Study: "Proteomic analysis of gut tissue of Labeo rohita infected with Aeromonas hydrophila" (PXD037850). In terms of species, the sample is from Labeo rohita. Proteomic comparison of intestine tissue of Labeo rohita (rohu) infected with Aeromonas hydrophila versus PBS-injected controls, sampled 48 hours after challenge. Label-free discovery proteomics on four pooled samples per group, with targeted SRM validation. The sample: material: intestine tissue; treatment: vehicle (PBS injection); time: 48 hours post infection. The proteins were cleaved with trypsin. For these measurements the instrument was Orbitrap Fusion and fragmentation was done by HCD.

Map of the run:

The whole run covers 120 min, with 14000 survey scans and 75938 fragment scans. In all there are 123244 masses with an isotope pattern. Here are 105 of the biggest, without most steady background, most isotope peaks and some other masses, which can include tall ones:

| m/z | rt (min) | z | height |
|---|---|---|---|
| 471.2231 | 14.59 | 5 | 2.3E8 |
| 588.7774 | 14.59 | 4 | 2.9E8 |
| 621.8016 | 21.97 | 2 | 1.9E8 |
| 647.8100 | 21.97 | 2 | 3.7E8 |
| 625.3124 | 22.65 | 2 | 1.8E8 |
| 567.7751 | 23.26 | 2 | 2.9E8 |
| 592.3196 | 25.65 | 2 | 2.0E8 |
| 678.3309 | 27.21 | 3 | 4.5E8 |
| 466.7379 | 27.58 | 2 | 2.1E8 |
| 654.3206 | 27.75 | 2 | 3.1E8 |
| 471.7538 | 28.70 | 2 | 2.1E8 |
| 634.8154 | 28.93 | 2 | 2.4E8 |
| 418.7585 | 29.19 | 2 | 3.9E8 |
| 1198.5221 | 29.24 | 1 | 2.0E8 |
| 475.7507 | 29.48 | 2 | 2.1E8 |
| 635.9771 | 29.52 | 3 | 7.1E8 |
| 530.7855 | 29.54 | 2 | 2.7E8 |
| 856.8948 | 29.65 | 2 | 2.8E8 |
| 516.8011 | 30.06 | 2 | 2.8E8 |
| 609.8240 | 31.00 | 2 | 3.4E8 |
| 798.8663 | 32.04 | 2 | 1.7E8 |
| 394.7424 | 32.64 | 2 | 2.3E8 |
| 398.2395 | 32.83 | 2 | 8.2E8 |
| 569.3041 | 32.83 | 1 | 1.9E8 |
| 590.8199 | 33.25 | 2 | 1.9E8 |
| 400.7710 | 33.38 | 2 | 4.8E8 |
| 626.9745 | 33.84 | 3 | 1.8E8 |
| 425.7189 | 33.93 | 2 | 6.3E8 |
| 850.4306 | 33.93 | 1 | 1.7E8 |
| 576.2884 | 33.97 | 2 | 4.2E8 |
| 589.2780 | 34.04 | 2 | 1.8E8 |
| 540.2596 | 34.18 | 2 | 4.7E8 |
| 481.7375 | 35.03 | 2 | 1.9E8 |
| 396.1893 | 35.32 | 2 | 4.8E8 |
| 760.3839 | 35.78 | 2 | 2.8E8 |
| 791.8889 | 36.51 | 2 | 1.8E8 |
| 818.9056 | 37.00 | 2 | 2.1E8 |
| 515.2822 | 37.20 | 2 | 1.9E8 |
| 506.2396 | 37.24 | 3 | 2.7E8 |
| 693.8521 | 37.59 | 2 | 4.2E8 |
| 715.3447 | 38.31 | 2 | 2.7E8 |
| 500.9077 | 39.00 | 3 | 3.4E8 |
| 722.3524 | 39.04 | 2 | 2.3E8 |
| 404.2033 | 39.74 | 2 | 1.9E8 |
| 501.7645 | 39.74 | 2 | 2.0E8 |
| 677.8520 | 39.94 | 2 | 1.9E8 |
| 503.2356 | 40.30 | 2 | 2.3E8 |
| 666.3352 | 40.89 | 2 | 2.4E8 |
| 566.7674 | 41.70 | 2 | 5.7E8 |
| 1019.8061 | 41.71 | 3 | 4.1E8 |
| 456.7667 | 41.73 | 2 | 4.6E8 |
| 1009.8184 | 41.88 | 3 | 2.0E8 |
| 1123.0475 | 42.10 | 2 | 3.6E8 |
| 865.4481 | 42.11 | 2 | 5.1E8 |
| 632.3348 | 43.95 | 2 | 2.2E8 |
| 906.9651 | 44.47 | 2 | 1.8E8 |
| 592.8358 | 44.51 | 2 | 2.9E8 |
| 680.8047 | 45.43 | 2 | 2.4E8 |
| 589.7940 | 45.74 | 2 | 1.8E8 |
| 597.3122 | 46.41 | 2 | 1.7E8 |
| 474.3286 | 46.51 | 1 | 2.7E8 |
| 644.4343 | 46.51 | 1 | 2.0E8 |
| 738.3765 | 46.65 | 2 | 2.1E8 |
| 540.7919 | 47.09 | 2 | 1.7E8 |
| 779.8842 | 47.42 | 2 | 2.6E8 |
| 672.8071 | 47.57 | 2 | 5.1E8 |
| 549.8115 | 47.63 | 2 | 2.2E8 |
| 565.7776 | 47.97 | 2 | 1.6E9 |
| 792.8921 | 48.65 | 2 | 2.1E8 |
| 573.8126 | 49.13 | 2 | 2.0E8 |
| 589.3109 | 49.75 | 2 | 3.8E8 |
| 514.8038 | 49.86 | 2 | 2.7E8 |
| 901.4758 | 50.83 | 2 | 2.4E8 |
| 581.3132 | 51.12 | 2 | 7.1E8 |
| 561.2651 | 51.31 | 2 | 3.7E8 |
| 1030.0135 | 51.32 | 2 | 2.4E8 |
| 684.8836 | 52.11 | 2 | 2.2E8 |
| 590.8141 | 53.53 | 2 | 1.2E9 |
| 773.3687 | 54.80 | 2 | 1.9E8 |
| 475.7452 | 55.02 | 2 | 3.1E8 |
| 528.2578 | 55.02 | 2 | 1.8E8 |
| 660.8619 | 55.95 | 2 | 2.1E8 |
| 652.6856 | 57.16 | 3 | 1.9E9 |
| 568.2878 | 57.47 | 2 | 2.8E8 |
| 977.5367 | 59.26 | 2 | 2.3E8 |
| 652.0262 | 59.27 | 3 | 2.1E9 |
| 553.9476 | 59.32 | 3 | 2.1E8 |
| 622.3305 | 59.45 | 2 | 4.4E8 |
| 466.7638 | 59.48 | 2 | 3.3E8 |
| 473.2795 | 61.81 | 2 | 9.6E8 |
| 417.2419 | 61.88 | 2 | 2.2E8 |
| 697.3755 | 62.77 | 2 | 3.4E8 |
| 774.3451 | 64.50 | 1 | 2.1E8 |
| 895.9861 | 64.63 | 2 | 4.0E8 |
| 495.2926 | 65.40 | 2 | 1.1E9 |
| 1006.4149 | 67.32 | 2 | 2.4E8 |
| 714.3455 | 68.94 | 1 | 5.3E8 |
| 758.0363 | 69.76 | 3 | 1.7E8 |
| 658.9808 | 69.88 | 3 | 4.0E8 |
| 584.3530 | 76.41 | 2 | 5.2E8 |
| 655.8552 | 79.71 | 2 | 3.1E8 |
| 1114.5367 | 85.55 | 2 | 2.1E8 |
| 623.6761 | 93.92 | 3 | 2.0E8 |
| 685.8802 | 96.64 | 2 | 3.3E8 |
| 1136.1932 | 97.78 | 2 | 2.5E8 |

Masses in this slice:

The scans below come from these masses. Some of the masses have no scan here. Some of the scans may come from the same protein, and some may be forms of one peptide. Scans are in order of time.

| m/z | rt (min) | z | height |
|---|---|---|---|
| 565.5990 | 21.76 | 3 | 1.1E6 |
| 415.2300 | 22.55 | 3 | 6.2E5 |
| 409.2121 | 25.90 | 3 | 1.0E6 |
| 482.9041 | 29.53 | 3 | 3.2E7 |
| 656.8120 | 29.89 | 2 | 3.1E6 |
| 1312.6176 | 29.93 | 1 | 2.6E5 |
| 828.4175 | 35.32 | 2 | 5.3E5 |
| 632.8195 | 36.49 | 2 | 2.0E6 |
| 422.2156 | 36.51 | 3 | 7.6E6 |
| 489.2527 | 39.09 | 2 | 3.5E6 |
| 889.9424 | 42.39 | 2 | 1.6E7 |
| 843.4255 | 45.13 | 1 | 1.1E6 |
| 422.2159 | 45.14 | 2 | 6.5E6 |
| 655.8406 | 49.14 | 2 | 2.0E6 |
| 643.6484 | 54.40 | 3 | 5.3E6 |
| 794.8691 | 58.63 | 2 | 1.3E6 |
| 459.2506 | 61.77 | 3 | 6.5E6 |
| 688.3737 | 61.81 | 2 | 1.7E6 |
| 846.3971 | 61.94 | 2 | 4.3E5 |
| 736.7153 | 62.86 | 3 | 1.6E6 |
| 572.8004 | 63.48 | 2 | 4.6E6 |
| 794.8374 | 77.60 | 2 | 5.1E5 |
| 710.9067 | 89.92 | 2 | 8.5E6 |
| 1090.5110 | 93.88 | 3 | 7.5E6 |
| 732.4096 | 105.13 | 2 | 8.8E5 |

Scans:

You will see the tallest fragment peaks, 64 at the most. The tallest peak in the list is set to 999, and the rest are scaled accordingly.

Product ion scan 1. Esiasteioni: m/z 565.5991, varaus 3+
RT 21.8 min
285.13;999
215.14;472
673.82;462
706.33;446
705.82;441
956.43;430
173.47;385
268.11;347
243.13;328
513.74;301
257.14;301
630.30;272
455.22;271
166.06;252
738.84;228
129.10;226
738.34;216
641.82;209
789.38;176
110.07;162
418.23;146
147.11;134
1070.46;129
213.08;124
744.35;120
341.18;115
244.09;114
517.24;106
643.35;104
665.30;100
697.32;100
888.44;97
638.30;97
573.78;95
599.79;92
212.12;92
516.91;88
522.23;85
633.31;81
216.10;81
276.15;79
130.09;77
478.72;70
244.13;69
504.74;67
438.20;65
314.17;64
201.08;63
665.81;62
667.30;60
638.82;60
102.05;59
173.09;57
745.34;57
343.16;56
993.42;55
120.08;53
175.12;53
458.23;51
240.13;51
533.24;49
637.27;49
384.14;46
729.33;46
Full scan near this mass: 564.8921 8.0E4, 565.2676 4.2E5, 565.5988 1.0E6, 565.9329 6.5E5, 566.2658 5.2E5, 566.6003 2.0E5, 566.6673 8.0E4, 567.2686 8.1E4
Candidates:
  FHPDKNPDNPDAAEK (near certain, 99%)
Peak assignments:
102.05	imm(E)
110.07	imm(H)
120.08	imm(F)
129.10	y_1-H2O
130.09	y_1-NH3
147.11	y_1
257.14	a_2
276.15	y_2
285.13	b_2
341.18	PDK internal
418.23	y_4
455.22	PDKN internal
478.72	y_9^2+
533.24	b_9^2+
599.79	y_11^2+
630.30	y_6
667.30	PDKNPD internal
705.82	y_13^2+
706.33	y_13^2+ isotope
744.35	y_7
956.43	y_9
1070.46	y_10

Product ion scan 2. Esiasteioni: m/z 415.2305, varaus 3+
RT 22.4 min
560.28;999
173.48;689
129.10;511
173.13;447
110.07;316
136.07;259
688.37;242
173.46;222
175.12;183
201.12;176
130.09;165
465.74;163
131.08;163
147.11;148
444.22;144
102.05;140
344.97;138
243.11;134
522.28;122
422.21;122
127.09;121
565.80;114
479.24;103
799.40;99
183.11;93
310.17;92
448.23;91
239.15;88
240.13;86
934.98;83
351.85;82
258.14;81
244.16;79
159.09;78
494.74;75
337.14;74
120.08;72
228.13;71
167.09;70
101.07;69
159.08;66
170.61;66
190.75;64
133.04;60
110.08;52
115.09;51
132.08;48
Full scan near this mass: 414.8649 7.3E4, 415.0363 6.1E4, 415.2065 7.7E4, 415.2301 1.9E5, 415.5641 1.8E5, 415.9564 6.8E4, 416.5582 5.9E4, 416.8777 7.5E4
Candidates:
  ISLNQKPNSSR (near certain, 99%)
Peak assignments:
101.07	imm(Q)
173.13	a_2
175.12	y_1
183.11	b_2-H2O
201.12	b_2
465.74	y_8^2+
522.28	y_9^2+
560.28	y_5
565.80	y_10^2+
688.37	y_6
799.40	y_7-NH3

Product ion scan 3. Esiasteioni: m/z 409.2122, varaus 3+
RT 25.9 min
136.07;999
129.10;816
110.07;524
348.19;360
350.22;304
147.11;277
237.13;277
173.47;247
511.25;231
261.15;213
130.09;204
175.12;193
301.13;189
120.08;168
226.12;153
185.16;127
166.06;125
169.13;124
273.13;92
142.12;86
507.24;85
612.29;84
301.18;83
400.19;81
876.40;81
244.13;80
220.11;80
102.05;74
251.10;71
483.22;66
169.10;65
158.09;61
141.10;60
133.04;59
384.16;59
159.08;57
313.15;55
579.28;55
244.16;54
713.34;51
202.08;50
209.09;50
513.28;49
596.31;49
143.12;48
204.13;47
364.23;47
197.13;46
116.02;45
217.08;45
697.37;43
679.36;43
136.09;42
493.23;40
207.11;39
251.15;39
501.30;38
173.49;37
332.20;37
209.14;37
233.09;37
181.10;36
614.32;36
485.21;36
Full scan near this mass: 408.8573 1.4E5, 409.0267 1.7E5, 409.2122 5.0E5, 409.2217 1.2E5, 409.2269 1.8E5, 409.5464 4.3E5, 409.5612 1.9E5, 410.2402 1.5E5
Candidates:
  LVHYTTYSNK (near certain, 99%)
Peak assignments:
110.07	imm(H)
129.10	y_1-H2O
130.09	y_1-NH3
136.07	imm(Y)
147.11	y_1
185.16	a_2
202.08	SN internal
209.14	VH-CO internal
233.09	YS-H2O internal
237.13	VH internal
244.13	y_2-NH3
251.10	YS internal
261.15	y_2
273.13	HY-CO internal
301.13	HY internal
332.20	b_3-H2O
348.19	y_3
350.22	b_3
400.19	VHY internal
493.23	y_4-H2O
507.24	y_8^2+
511.25	y_4
513.28	b_4
596.31	b_5-H2O
612.29	y_5
614.32	b_5
697.37	b_6-H2O
713.34	y_6
876.40	y_7

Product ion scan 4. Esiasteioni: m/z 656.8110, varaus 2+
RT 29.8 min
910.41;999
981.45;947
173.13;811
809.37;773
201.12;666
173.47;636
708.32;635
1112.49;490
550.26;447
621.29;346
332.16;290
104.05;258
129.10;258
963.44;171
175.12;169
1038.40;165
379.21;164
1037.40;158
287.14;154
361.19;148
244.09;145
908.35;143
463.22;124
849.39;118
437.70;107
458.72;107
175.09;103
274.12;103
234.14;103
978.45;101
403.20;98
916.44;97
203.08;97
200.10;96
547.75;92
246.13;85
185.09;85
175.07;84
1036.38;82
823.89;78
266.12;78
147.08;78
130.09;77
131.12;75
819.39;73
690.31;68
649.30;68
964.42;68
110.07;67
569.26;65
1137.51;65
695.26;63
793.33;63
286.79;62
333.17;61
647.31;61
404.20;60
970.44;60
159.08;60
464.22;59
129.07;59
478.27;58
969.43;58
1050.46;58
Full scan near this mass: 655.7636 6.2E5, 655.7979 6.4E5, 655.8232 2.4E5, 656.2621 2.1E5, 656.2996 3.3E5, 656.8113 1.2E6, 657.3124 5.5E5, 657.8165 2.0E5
Candidates:
  SLMATTSASSSNR (near certain, 99%)
Peak assignments:
104.05	imm(M)
147.08	SS-CO internal
159.08	SA internal
173.13	a_2
175.07	SS internal
175.09	MA-CO internal
175.12	y_1
201.12	b_2
203.08	MA internal
332.16	b_3
403.20	b_4
463.22	y_4
547.75	y_11-H2O^2+
550.26	y_5
621.29	y_6
690.31	y_7-H2O
708.32	y_7
809.37	y_8
910.41	y_9
963.44	y_10-H2O
964.42	y_10-NH3
981.45	y_10
1112.49	y_11

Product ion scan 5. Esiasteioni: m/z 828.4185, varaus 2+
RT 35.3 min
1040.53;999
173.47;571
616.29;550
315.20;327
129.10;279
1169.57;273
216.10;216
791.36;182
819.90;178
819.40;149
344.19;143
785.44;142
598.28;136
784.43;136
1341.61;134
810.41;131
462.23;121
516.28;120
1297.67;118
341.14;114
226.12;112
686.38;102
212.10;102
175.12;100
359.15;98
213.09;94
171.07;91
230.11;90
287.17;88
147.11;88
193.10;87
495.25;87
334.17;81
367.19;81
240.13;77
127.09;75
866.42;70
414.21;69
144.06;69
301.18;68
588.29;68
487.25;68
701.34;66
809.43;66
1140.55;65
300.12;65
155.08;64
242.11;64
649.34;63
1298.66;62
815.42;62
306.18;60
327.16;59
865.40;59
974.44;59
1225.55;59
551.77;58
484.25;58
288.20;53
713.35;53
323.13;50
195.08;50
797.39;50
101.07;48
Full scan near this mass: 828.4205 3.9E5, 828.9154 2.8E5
Candidates: none found

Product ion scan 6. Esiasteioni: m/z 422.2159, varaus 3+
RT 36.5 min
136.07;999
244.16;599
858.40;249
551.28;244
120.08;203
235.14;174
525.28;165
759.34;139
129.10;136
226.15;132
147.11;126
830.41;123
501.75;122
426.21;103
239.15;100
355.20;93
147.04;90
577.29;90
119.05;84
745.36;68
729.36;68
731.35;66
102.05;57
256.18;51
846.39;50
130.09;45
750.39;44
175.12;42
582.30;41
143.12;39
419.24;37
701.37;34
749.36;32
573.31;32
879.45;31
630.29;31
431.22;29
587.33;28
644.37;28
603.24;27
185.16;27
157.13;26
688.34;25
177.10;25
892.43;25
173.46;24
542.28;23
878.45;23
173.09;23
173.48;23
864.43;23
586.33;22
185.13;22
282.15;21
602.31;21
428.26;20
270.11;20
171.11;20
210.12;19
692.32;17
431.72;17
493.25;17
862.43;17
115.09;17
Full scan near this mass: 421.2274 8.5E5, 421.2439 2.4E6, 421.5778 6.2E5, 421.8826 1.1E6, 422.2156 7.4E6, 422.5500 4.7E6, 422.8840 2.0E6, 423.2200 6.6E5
Candidates:
  YVRPGN[+0.9840]GFEPK (near certain, 99%)
Peak assignments:
102.05	imm(E)
120.08	imm(F)
129.10	y_1-H2O
130.09	y_1-NH3
136.07	imm(Y)
147.11	y_1
210.12	b_3^2+
226.15	y_2-H2O
235.14	a_2
244.16	y_2
256.18	VR internal
270.11	PGN[+0.9840] internal
355.20	y_3-H2O
419.24	b_3
426.21	RPGN[+0.9840] internal
501.75	y_9^2+
542.28	y_10-H2O^2+
551.28	y_10^2+
573.31	b_5
577.29	y_5
603.24	PGN[+0.9840]GFE internal
688.34	b_6
692.32	y_6
745.36	b_7
846.39	y_8
864.43	a_8
892.43	b_8

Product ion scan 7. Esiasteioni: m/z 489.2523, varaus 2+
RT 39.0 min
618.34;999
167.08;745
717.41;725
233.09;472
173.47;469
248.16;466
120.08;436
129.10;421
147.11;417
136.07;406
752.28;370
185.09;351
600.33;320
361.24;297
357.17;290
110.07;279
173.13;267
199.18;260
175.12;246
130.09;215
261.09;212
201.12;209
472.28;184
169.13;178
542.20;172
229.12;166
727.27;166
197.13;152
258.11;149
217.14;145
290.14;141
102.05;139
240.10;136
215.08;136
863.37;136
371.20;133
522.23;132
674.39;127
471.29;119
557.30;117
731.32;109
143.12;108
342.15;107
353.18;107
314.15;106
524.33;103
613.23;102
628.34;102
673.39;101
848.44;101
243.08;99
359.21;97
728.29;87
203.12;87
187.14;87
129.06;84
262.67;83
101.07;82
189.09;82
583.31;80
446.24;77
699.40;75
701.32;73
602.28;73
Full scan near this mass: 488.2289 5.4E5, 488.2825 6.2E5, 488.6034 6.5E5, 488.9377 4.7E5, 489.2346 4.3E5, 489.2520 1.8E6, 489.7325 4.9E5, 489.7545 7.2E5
Candidates:
  EMVEQLTK (near certain, 99%)
Peak assignments:
101.07	imm(Q)
102.05	a_1
129.10	y_1-H2O
130.09	y_1-NH3
147.11	y_1
233.09	a_2
243.08	b_2-H2O
248.16	y_2
261.09	b_2
342.15	b_3-H2O
357.17	VEQ internal
359.21	y_6^2+
361.24	y_3
471.29	y_4-H2O
472.28	y_4-NH3
600.33	y_5-H2O
618.34	y_5
699.40	y_6-H2O
717.41	y_6
848.44	y_7

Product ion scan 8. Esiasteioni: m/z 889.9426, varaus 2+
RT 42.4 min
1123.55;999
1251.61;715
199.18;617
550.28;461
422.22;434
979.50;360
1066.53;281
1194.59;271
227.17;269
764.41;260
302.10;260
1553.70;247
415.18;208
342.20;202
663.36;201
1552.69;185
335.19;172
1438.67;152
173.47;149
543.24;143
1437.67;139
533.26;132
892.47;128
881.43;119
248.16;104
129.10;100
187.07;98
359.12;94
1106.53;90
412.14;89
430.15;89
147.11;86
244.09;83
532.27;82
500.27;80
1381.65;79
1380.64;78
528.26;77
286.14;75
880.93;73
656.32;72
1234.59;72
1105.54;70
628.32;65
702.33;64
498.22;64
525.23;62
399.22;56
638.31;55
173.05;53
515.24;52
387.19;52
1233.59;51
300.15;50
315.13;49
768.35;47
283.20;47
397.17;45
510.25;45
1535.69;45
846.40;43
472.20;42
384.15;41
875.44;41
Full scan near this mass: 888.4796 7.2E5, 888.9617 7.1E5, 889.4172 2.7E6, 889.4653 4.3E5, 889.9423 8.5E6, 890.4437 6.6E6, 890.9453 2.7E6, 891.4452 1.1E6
Candidates:
  LLDGEGAGSSQTIQSSTK (near certain, 99%)
Peak assignments:
129.10	y_1-H2O
147.11	y_1
173.05	DG internal
187.07	GE internal
199.18	a_2
227.17	b_2
244.09	GEG internal
248.16	y_2
286.14	LDG internal
302.10	DGE internal
315.13	GEGA internal
335.19	y_3
342.20	b_3
359.12	DGEG internal
399.22	b_4
415.18	LDGE internal
422.22	y_4
500.27	a_5
510.25	b_5-H2O
528.26	b_5
532.27	y_5-H2O
533.26	y_5-NH3
550.28	y_5
628.32	a_7
638.31	b_7-H2O
656.32	b_7
663.36	y_6
764.41	y_7
875.44	y_8-NH3
880.93	parent-H2O^2+
881.43	parent-NH3^2+
892.47	y_8
979.50	y_9
1066.53	y_10
1105.54	y_11-H2O
1106.53	y_11-NH3
1123.55	y_11
1194.59	y_12
1233.59	y_13-H2O
1234.59	y_13-NH3
1251.61	y_13
1380.64	y_14
1381.65	y_14 isotope
1437.67	y_15
1438.67	y_15 isotope
1552.69	y_16
1553.70	y_16 isotope

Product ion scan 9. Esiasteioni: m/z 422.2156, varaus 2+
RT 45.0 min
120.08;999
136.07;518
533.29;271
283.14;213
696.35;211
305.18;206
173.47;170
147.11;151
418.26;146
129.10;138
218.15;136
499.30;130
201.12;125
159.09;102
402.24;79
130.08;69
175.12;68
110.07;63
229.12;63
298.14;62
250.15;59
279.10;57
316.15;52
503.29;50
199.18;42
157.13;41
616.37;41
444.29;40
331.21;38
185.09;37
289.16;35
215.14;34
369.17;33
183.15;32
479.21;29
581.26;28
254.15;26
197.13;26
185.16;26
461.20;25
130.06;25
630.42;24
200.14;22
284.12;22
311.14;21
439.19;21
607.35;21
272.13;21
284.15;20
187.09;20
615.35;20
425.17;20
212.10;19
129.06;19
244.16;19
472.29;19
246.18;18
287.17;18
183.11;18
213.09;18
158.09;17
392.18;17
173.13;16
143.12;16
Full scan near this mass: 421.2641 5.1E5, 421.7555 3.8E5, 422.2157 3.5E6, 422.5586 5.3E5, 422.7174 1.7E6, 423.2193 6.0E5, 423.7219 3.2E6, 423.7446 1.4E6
Candidates:
  FYDLSAK (near certain, 99%)
Peak assignments:
120.08	imm(F)
129.10	y_1-H2O
130.08	y_1-NH3
136.07	imm(Y)
147.11	y_1
200.14	y_2-H2O
201.12	y_2-NH3
218.15	y_2
229.12	DL internal
279.10	YD internal
283.14	a_2
287.17	y_3-H2O
298.14	DLS-H2O internal
305.18	y_3
311.14	b_2
316.15	DLS internal
392.18	YDL internal
418.26	y_4
479.21	YDLS internal
533.29	y_5
696.35	y_6

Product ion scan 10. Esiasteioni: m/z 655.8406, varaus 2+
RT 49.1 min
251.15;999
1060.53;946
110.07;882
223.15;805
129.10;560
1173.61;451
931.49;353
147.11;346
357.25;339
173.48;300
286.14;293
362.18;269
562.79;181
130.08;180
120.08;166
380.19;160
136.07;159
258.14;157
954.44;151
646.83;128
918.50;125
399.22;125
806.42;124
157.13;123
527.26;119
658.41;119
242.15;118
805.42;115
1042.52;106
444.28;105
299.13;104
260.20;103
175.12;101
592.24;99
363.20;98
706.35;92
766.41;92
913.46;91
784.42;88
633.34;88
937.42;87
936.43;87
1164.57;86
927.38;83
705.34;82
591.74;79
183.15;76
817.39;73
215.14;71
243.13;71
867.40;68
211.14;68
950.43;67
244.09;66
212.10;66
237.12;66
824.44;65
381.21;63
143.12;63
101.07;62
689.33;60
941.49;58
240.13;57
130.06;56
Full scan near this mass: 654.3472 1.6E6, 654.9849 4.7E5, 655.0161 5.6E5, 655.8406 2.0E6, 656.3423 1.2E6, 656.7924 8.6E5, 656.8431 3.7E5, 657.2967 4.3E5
Candidates:
  HLEFEPNSPLK (near certain, 99%)
Peak assignments:
110.07	imm(H)
120.08	imm(F)
129.10	y_1-H2O
130.08	y_1-NH3
147.11	y_1
183.15	PL-CO internal
211.14	PL internal
212.10	PN internal
215.14	LE-CO internal
223.15	a_2
243.13	LE internal
251.15	b_2
260.20	y_2
299.13	PNS internal
357.25	y_3
362.18	b_3-H2O
380.19	b_3
444.28	y_4
527.26	b_4
646.83	parent-H2O^2+
766.41	y_7-H2O
784.42	y_7
867.40	b_7
931.49	y_8
936.43	b_8-H2O
937.42	b_8-H2O isotope
954.44	b_8
1042.52	y_9-H2O
1060.53	y_9
1164.57	b_10
1173.61	y_10

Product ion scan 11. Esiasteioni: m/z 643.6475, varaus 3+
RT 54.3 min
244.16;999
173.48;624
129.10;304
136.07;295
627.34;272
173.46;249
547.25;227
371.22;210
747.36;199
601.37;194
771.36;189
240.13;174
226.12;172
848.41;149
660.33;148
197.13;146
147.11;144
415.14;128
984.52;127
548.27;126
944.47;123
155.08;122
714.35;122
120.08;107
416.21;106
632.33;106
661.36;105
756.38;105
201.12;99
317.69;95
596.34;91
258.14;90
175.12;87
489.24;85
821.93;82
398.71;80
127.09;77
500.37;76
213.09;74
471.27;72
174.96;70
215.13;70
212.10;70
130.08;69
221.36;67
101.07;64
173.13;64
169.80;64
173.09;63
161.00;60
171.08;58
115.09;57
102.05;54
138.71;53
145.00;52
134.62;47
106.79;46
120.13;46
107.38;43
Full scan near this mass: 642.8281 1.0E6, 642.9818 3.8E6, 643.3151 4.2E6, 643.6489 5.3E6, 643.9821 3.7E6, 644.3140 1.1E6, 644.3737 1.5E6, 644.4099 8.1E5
Candidates:
  EKLPQPSDDATSLMGDPK (near certain, 99%)
Peak assignments:
101.07	imm(Q)
102.05	a_1
129.10	y_1-H2O
130.08	y_1-NH3
147.11	y_1
240.13	b_2-H2O
244.16	y_2
258.14	b_2
371.22	b_3
415.14	PSDD internal
416.21	y_4
547.25	y_5
596.34	b_5
660.33	y_6
747.36	y_7
848.41	y_8

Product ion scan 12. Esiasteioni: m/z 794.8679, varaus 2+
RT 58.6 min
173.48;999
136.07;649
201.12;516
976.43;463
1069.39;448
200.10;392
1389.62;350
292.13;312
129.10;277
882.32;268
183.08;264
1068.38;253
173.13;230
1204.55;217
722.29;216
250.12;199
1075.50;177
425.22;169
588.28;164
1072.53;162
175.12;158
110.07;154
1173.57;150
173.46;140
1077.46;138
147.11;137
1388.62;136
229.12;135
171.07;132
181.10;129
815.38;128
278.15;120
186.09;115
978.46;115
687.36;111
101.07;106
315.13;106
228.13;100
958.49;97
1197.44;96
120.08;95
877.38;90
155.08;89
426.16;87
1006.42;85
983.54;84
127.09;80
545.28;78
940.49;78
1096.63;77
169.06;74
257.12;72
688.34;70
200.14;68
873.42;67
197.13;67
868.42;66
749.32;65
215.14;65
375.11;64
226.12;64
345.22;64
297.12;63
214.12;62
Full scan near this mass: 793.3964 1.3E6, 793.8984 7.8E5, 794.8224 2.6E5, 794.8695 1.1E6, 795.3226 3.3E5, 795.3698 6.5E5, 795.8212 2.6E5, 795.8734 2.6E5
Candidates:
  AQGQEVSSDVYFMK (near certain, 99%)
Peak assignments:
101.07	imm(Q)
120.08	imm(F)
129.10	y_1-H2O
136.07	imm(Y)
147.11	y_1
183.08	b_2-NH3
200.10	b_2
257.12	b_3
278.15	y_2
297.12	GQE-H2O internal
315.13	GQE internal
425.22	y_3
588.28	y_4
687.36	y_5
976.43	y_8
1075.50	y_9
1204.55	y_10
1389.62	y_12

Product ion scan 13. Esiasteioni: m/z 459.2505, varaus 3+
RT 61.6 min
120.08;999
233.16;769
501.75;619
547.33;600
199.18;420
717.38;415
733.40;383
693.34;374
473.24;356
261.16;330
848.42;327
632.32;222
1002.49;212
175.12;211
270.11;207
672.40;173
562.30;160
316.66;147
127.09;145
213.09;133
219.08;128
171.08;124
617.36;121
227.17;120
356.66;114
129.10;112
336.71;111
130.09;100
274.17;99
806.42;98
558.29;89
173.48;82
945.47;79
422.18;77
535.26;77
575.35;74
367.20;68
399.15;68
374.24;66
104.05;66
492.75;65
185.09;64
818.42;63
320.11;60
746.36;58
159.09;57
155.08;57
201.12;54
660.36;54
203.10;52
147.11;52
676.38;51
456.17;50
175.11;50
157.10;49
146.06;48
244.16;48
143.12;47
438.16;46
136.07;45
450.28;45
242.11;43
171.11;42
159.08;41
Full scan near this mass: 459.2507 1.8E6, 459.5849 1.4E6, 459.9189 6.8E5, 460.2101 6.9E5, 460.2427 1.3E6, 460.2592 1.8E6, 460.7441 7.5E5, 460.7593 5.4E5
Candidates:
  FLIGPDGEPFKR (near certain, 99%)
Peak assignments:
120.08	imm(F)
127.09	GP-CO internal
143.12	IG-CO internal
155.08	GP internal
171.11	IG internal
175.12	y_1
185.09	PD-CO internal
199.18	LI-CO internal
213.09	PD internal
227.17	LI internal
233.16	a_2
261.16	b_2
270.11	GPD internal
274.17	y_4^2+
367.20	y_6^2+
374.24	b_3
399.15	PDGE internal
450.28	y_3
473.24	y_8^2+
492.75	y_9-H2O^2+
501.75	y_9^2+
547.33	y_4
558.29	y_10^2+
676.38	y_5
733.40	y_6
848.42	y_7
945.47	y_8
1002.49	y_9

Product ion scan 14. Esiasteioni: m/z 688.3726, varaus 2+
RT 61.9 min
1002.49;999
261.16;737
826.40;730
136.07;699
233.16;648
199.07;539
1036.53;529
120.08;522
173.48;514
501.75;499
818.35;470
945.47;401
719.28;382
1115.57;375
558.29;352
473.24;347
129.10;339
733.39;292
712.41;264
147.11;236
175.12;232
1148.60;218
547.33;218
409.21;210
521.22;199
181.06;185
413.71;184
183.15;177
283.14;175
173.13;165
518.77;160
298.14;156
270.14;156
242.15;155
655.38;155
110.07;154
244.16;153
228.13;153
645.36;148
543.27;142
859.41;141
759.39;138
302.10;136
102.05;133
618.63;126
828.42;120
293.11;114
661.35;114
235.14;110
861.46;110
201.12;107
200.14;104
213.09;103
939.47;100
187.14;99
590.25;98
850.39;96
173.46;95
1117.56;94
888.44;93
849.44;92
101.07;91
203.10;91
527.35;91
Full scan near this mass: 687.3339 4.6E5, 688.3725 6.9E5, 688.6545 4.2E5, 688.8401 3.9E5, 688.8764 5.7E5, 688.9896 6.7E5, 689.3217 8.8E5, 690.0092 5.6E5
The same neutral mass as scan 13, at another charge and at about the same time. The peaks in common include that scan's y_1, y_4, y_6, y_8, y_8^2+, y_9, y_9^2+ and y_10^2+.
Candidates:
  FLIGPDGEPFKR (near certain, 99%)
Peak assignments:
102.05	imm(E)
120.08	imm(F)
175.12	y_1
233.16	a_2
261.16	b_2
302.10	DGE internal
473.24	y_8^2+
501.75	y_9^2+
547.33	y_4
558.29	y_10^2+
733.39	y_6
945.47	y_8
1002.49	y_9
1115.57	y_10

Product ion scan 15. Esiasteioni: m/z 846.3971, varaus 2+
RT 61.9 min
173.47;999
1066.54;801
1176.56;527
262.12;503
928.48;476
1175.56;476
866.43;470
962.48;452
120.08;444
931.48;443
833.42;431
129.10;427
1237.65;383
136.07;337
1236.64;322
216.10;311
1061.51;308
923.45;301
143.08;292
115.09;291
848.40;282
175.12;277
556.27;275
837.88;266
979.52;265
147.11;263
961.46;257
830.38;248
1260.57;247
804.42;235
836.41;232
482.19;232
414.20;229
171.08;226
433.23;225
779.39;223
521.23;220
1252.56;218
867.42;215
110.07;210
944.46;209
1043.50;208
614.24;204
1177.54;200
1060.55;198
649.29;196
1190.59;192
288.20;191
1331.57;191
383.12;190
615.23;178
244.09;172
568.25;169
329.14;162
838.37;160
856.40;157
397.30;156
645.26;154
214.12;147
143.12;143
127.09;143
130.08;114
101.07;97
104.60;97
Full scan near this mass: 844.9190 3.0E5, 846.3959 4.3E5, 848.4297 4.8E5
Candidates:
  QSDSVDVQALQNEMK (near certain, 99%)
Peak assignments:
101.07	a_1
129.10	y_1-H2O
130.08	y_1-NH3
147.11	y_1
216.10	b_2
414.20	DVQA internal
521.23	y_4
614.24	b_6-H2O
615.23	b_6-NH3
649.29	y_5
833.42	y_7
837.88	parent-NH3^2+
944.46	y_8-NH3
961.46	y_8
1043.50	b_10
1060.55	y_9
1175.56	y_10
1176.56	y_10 isotope
Likely interfering peptide: AAADQGLSLSAQFSAQK, 2+, precursor 846.93. Ions: b_2 143.08, b_3 214.12, b_4 329.14, y_4 433.23, y_8 866.43, y_9 979.52

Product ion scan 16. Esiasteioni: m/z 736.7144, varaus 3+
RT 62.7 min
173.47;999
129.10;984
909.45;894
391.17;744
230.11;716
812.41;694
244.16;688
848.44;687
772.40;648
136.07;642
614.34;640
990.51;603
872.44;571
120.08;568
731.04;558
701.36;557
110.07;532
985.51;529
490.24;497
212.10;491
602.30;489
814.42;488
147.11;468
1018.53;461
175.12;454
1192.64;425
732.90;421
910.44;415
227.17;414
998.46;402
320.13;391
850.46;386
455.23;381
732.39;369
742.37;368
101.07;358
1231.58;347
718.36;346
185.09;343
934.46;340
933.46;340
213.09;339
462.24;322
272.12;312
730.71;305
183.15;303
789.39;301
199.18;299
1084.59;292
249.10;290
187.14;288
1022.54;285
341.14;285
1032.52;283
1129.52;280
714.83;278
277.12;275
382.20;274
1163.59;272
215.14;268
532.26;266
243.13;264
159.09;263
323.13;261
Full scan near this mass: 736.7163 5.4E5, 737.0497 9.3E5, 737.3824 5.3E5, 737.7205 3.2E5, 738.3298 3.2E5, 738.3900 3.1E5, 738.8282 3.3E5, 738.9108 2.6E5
Candidates:
  QTIGNAC[+57.0215]GTIGLIHAVANNQR (near certain, 99%)
Peak assignments:
101.07	a_1
110.07	imm(H)
175.12	y_1
212.10	b_2-H2O
213.09	b_2-NH3
230.11	b_2
382.20	b_4-H2O
455.23	y_8^2+
602.30	y_5
701.36	y_6
730.71	parent-H2O^3+
731.04	parent-NH3^3+
732.39	y_14^2+
772.40	y_7
812.41	y_15^2+
909.45	y_8
933.46	y_18^2+
998.46	b_10-H2O
1022.54	y_9
1192.64	y_11

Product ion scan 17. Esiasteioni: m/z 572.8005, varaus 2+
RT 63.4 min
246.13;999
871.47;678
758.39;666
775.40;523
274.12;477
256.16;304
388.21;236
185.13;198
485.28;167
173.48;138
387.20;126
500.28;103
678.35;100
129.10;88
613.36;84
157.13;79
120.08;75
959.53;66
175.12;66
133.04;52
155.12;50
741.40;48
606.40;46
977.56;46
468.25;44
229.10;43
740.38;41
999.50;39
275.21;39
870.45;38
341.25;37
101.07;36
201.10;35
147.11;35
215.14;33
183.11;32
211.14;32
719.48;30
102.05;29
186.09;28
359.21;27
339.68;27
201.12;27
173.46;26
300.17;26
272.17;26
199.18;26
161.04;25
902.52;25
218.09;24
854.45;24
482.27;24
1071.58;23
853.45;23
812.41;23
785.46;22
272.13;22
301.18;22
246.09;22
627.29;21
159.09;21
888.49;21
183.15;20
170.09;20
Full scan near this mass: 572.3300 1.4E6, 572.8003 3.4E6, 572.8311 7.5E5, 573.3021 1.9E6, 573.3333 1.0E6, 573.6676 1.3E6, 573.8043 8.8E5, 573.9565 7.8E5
Candidates:
  C[+57.0215]IIWSPVNR (very likely, 95%)
Peak assignments:
133.04	a_1
159.09	imm(W)
175.12	y_1
246.13	a_2
272.13	y_2-NH3
272.17	IW-CO internal
274.12	b_2
300.17	IW internal
359.21	a_3
387.20	b_3
468.25	y_4-NH3
485.28	y_4
740.38	y_6-H2O
758.39	y_6
854.45	y_7-NH3
871.47	y_7
Likely interfering peptide: RIETLQEEIAFLKK, 3+, precursor 573.33. Ions: y_1 147.11, y_2 275.21, b_4 500.28, y_5 606.40, b_5 613.36, y_6 719.48, y_8 977.56, b_8 999.50

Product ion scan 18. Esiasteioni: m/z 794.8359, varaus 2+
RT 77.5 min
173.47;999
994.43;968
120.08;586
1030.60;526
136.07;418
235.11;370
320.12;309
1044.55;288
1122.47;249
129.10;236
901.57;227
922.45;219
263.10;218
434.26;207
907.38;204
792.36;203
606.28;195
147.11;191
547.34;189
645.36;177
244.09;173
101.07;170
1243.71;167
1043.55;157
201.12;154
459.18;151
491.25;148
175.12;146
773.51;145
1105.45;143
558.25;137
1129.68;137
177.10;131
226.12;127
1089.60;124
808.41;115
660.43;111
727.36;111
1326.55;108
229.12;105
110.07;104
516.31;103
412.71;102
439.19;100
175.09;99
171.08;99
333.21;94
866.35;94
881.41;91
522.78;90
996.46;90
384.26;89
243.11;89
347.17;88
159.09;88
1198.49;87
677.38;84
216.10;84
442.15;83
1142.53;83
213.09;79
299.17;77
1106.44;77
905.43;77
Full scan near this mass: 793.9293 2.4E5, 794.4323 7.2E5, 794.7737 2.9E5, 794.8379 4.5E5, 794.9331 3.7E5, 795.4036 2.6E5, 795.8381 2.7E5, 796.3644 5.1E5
Candidates:
  DFGFQSDWDSTGAR (near certain, 99%)
Peak assignments:
101.07	imm(Q)
120.08	imm(F)
159.09	imm(W)
175.12	y_1
235.11	a_2
263.10	b_2
320.12	b_3
491.25	y_5
606.28	y_6
792.36	y_7
907.38	y_8
1105.45	y_10-NH3
1122.47	y_10
1326.55	y_12
Likely interfering peptide: TDQNVEQLIITSVK, 2+, precursor 794.43. Ions: y_1 147.11, y_4 434.26, b_4 459.18, y_5 547.34, b_5 558.25, y_7 773.51, y_8 901.57, y_9 1030.60, y_10 1129.68, y_11 1243.71

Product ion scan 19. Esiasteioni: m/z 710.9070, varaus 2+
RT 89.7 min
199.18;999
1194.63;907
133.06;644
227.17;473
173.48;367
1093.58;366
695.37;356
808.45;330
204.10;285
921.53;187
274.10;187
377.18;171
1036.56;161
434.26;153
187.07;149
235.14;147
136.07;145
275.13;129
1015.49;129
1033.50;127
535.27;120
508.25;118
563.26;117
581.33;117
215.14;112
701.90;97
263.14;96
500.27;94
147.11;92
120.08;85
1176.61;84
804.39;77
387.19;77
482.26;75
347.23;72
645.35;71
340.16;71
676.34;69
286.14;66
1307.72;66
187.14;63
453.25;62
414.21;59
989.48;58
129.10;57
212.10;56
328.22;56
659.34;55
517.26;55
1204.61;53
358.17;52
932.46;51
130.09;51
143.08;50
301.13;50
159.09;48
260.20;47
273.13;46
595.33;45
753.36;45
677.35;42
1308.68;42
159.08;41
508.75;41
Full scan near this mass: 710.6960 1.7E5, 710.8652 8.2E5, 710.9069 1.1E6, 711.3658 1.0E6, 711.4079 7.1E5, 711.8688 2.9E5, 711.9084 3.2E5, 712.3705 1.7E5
Candidates:
  LLTGDLLNFSSLK (near certain, 99%)
Peak assignments:
120.08	imm(F)
129.10	y_1-H2O
130.09	y_1-NH3
147.11	y_1
159.08	TG internal
187.14	LT-CO internal
199.18	a_2
215.14	LT internal
227.17	b_2
260.20	y_2
274.10	TGD internal
286.14	GDL internal
328.22	b_3
347.23	y_3
387.19	LTGD internal
434.26	y_4
482.26	b_5-H2O
500.27	b_5
581.33	y_5
645.35	y_12-H2O^2+
677.35	y_6-H2O
695.37	y_6
701.90	parent-H2O^2+
808.45	y_7
921.53	y_8
1036.56	y_9
1093.58	y_10
1176.61	y_11-H2O
1194.63	y_11
1307.72	y_12

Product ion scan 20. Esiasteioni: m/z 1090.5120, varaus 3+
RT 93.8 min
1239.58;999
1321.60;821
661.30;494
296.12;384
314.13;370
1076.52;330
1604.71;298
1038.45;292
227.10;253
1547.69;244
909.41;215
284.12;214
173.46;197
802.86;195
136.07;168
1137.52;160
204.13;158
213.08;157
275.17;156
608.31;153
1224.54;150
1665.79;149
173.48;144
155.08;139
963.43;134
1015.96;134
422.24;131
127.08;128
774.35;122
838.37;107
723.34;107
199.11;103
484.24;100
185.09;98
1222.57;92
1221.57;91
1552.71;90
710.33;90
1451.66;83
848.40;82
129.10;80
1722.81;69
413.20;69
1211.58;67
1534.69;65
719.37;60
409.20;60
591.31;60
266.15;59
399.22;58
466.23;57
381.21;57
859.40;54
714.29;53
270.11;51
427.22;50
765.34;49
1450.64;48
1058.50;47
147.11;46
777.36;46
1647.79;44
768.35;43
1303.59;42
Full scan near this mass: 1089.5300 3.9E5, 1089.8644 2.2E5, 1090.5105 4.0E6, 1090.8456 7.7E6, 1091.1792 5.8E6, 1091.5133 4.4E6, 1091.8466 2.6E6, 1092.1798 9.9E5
Candidates:
  KSDLFQEDLYPDTIGPEPSVEADDWFAGK (near certain, 99%)
Peak assignments:
127.08	GP-CO internal
129.10	y_1-H2O
136.07	imm(Y)
147.11	y_1
155.08	GP internal
185.09	PS internal
199.11	b_2-NH3
204.13	y_2
213.08	PD internal
227.10	PE internal
275.17	y_3
284.12	GPE internal
314.13	b_3-NH3
413.20	EPSV internal
422.24	y_4
427.22	b_4-NH3
484.24	PDTIG internal
591.31	b_5
608.31	y_5
661.30	y_12^2+
719.37	b_6
723.34	y_6
765.34	y_14-H2O^2+
774.35	y_14^2+
802.86	y_15^2+
838.37	y_7
848.40	b_7
859.40	y_16^2+
909.41	y_8
963.43	b_8
1015.96	y_19^2+
1038.45	y_9
1058.50	b_9-H2O
1076.52	b_9
1137.52	y_10
1211.58	a_10
1221.57	b_10-H2O
1222.57	b_10-H2O isotope
1224.54	y_11
1239.58	b_10
1303.59	y_12-H2O
1321.60	y_12
1450.64	y_13
1451.66	b_12
1534.69	b_13-H2O
1547.69	y_14
1552.71	b_13
1604.71	y_15
1647.79	b_14-H2O
1665.79	b_14
1722.81	b_15

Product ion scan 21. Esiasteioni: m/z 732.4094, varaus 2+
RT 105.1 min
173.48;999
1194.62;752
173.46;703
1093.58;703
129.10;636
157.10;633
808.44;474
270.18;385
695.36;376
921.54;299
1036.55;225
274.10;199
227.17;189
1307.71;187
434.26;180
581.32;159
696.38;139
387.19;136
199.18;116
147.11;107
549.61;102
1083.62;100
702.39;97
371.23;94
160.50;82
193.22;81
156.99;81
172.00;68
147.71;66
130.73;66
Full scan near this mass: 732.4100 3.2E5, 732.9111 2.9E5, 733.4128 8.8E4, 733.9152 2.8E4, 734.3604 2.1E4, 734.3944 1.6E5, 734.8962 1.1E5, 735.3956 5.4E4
Compared with scan 19, the neutral mass is about 43.00 Da heavier. Recurring here: scan 19's y_5, y_6, y_7, y_8, y_9, y_10, y_11 and y_12. Moved by the same mass: scan 19's b_2 to 270.18, b_3 to 371.23.
Candidates:
  [+43.0058]-LLTGDLLNFSSLK (likely, 80%)
  another sequence or form (long shot, 20%)
Peak assignments:
129.10	a_1
147.11	y_1
157.10	b_1
199.18	LL-CO internal
227.17	LL internal
270.18	b_2
274.10	TGD internal
371.23	b_3
434.26	y_4
581.32	y_5
695.36	y_6
808.44	y_7
921.54	y_8
1036.55	y_9
1093.58	y_10
1194.62	y_11
1307.71	y_12

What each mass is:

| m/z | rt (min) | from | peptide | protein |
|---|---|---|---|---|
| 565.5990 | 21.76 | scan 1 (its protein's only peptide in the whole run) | FHPDKNPDNPDAAEK | DnaJ homolog subfamily C member 5 (A0A498LVU8) (rests on one peptide) |
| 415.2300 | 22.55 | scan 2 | ISLNQKPNSSR | LIM domain only 7-like isoform X7 (A0A498MEA4) |
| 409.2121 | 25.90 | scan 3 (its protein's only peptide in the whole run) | LVHYTTYSNK | a variant or close relative of Inward rectifier potassium channel 2 (A0ABQ8MUB7) (rests on one peptide) |
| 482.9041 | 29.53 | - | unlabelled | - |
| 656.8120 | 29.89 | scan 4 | SLMATTSASSSNR | Coronin (A0A498L9M7) |
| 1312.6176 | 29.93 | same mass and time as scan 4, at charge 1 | SLMATTSASSSNR | Coronin (A0A498L9M7) |
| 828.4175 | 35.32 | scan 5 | unlabelled | - |
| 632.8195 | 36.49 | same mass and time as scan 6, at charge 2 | YVRPGN[+0.9840]GFEPK | Glutathione peroxidase 1 (A0ABQ8M857) |
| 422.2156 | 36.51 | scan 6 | YVRPGN[+0.9840]GFEPK | Glutathione peroxidase 1 (A0ABQ8M857) |
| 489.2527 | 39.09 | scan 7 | EMVEQLTK | Coronin (A0A498L9M7) |
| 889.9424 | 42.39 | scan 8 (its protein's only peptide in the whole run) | LLDGEGAGSSQTIQSSTK | Type I cytoskeletal 13-like protein (A0A498NRP5) (rests on one peptide) |
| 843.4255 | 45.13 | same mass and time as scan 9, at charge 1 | FYDLSAK | Glutathione peroxidase 1 (A0ABQ8M857) |
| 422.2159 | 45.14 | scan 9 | FYDLSAK | Glutathione peroxidase 1 (A0ABQ8M857) |
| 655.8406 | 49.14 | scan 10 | HLEFEPNSPLK | LIM domain only 7-like isoform X7 (A0A498MEA4) |
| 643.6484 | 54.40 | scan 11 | EKLPQPSDDATSLMGDPK | Glutathione peroxidase 1 (A0ABQ8M857) |
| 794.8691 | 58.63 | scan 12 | AQGQEVSSDVYFMK | LIM domain only 7-like isoform X7 (A0A498MEA4) |
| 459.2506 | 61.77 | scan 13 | FLIGPDGEPFKR | Glutathione peroxidase 1 (A0ABQ8M857) |
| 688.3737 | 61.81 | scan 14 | FLIGPDGEPFKR | Glutathione peroxidase 1 (A0ABQ8M857) |
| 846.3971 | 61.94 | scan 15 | QSDSVDVQALQNEMK | Coronin (A0A498L9M7) |
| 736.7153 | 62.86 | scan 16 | QTIGNAC[+57.0215]GTIGLIHAVANNQR | LIM domain only 7-like isoform X7 (A0A498MEA4) |
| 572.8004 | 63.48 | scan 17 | C[+57.0215]IIWSPVNR | Glutathione peroxidase 1 (A0ABQ8M857) |
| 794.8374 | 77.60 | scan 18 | DFGFQSDWDSTGAR | LIM domain only 7-like isoform X7 (A0A498MEA4) |
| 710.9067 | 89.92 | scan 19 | LLTGDLLNFSSLK | Glutathione peroxidase 1 (A0ABQ8M857) |
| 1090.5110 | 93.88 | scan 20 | KSDLFQEDLYPDTIGPEPSVEADDWFAGK | Coronin (A0A498L9M7) |
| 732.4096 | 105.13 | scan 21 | [+43.0058]-LLTGDLLNFSSLK (uncertain) | Glutathione peroxidase 1 (A0ABQ8M857), if the peptide is right |

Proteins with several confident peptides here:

- Scans 2, 10, 12, 16 and 18: 5 peptides of LIM domain only 7-like isoform X7 (ROHU_007823, A0A498MEA4). These scans cover residues 80-125 and 1316-1340 of its 1928 residues.
- Scans 4, 7, 15 and 20: 4 peptides of Coronin (ROHU_034927, A0A498L9M7). These scans cover residues 626-654, 681-708 and 712-719 of its 727 residues.
- Scans 6, 9, 11, 13, 14, 17 and 19: 6 peptides of Glutathione peroxidase 1 (H4Q32_023255, A0ABQ8M857). These scans cover residues 8-27, 81-91, 114-140 and 150-161 of its 183 residues. Scan 21 may belong here too.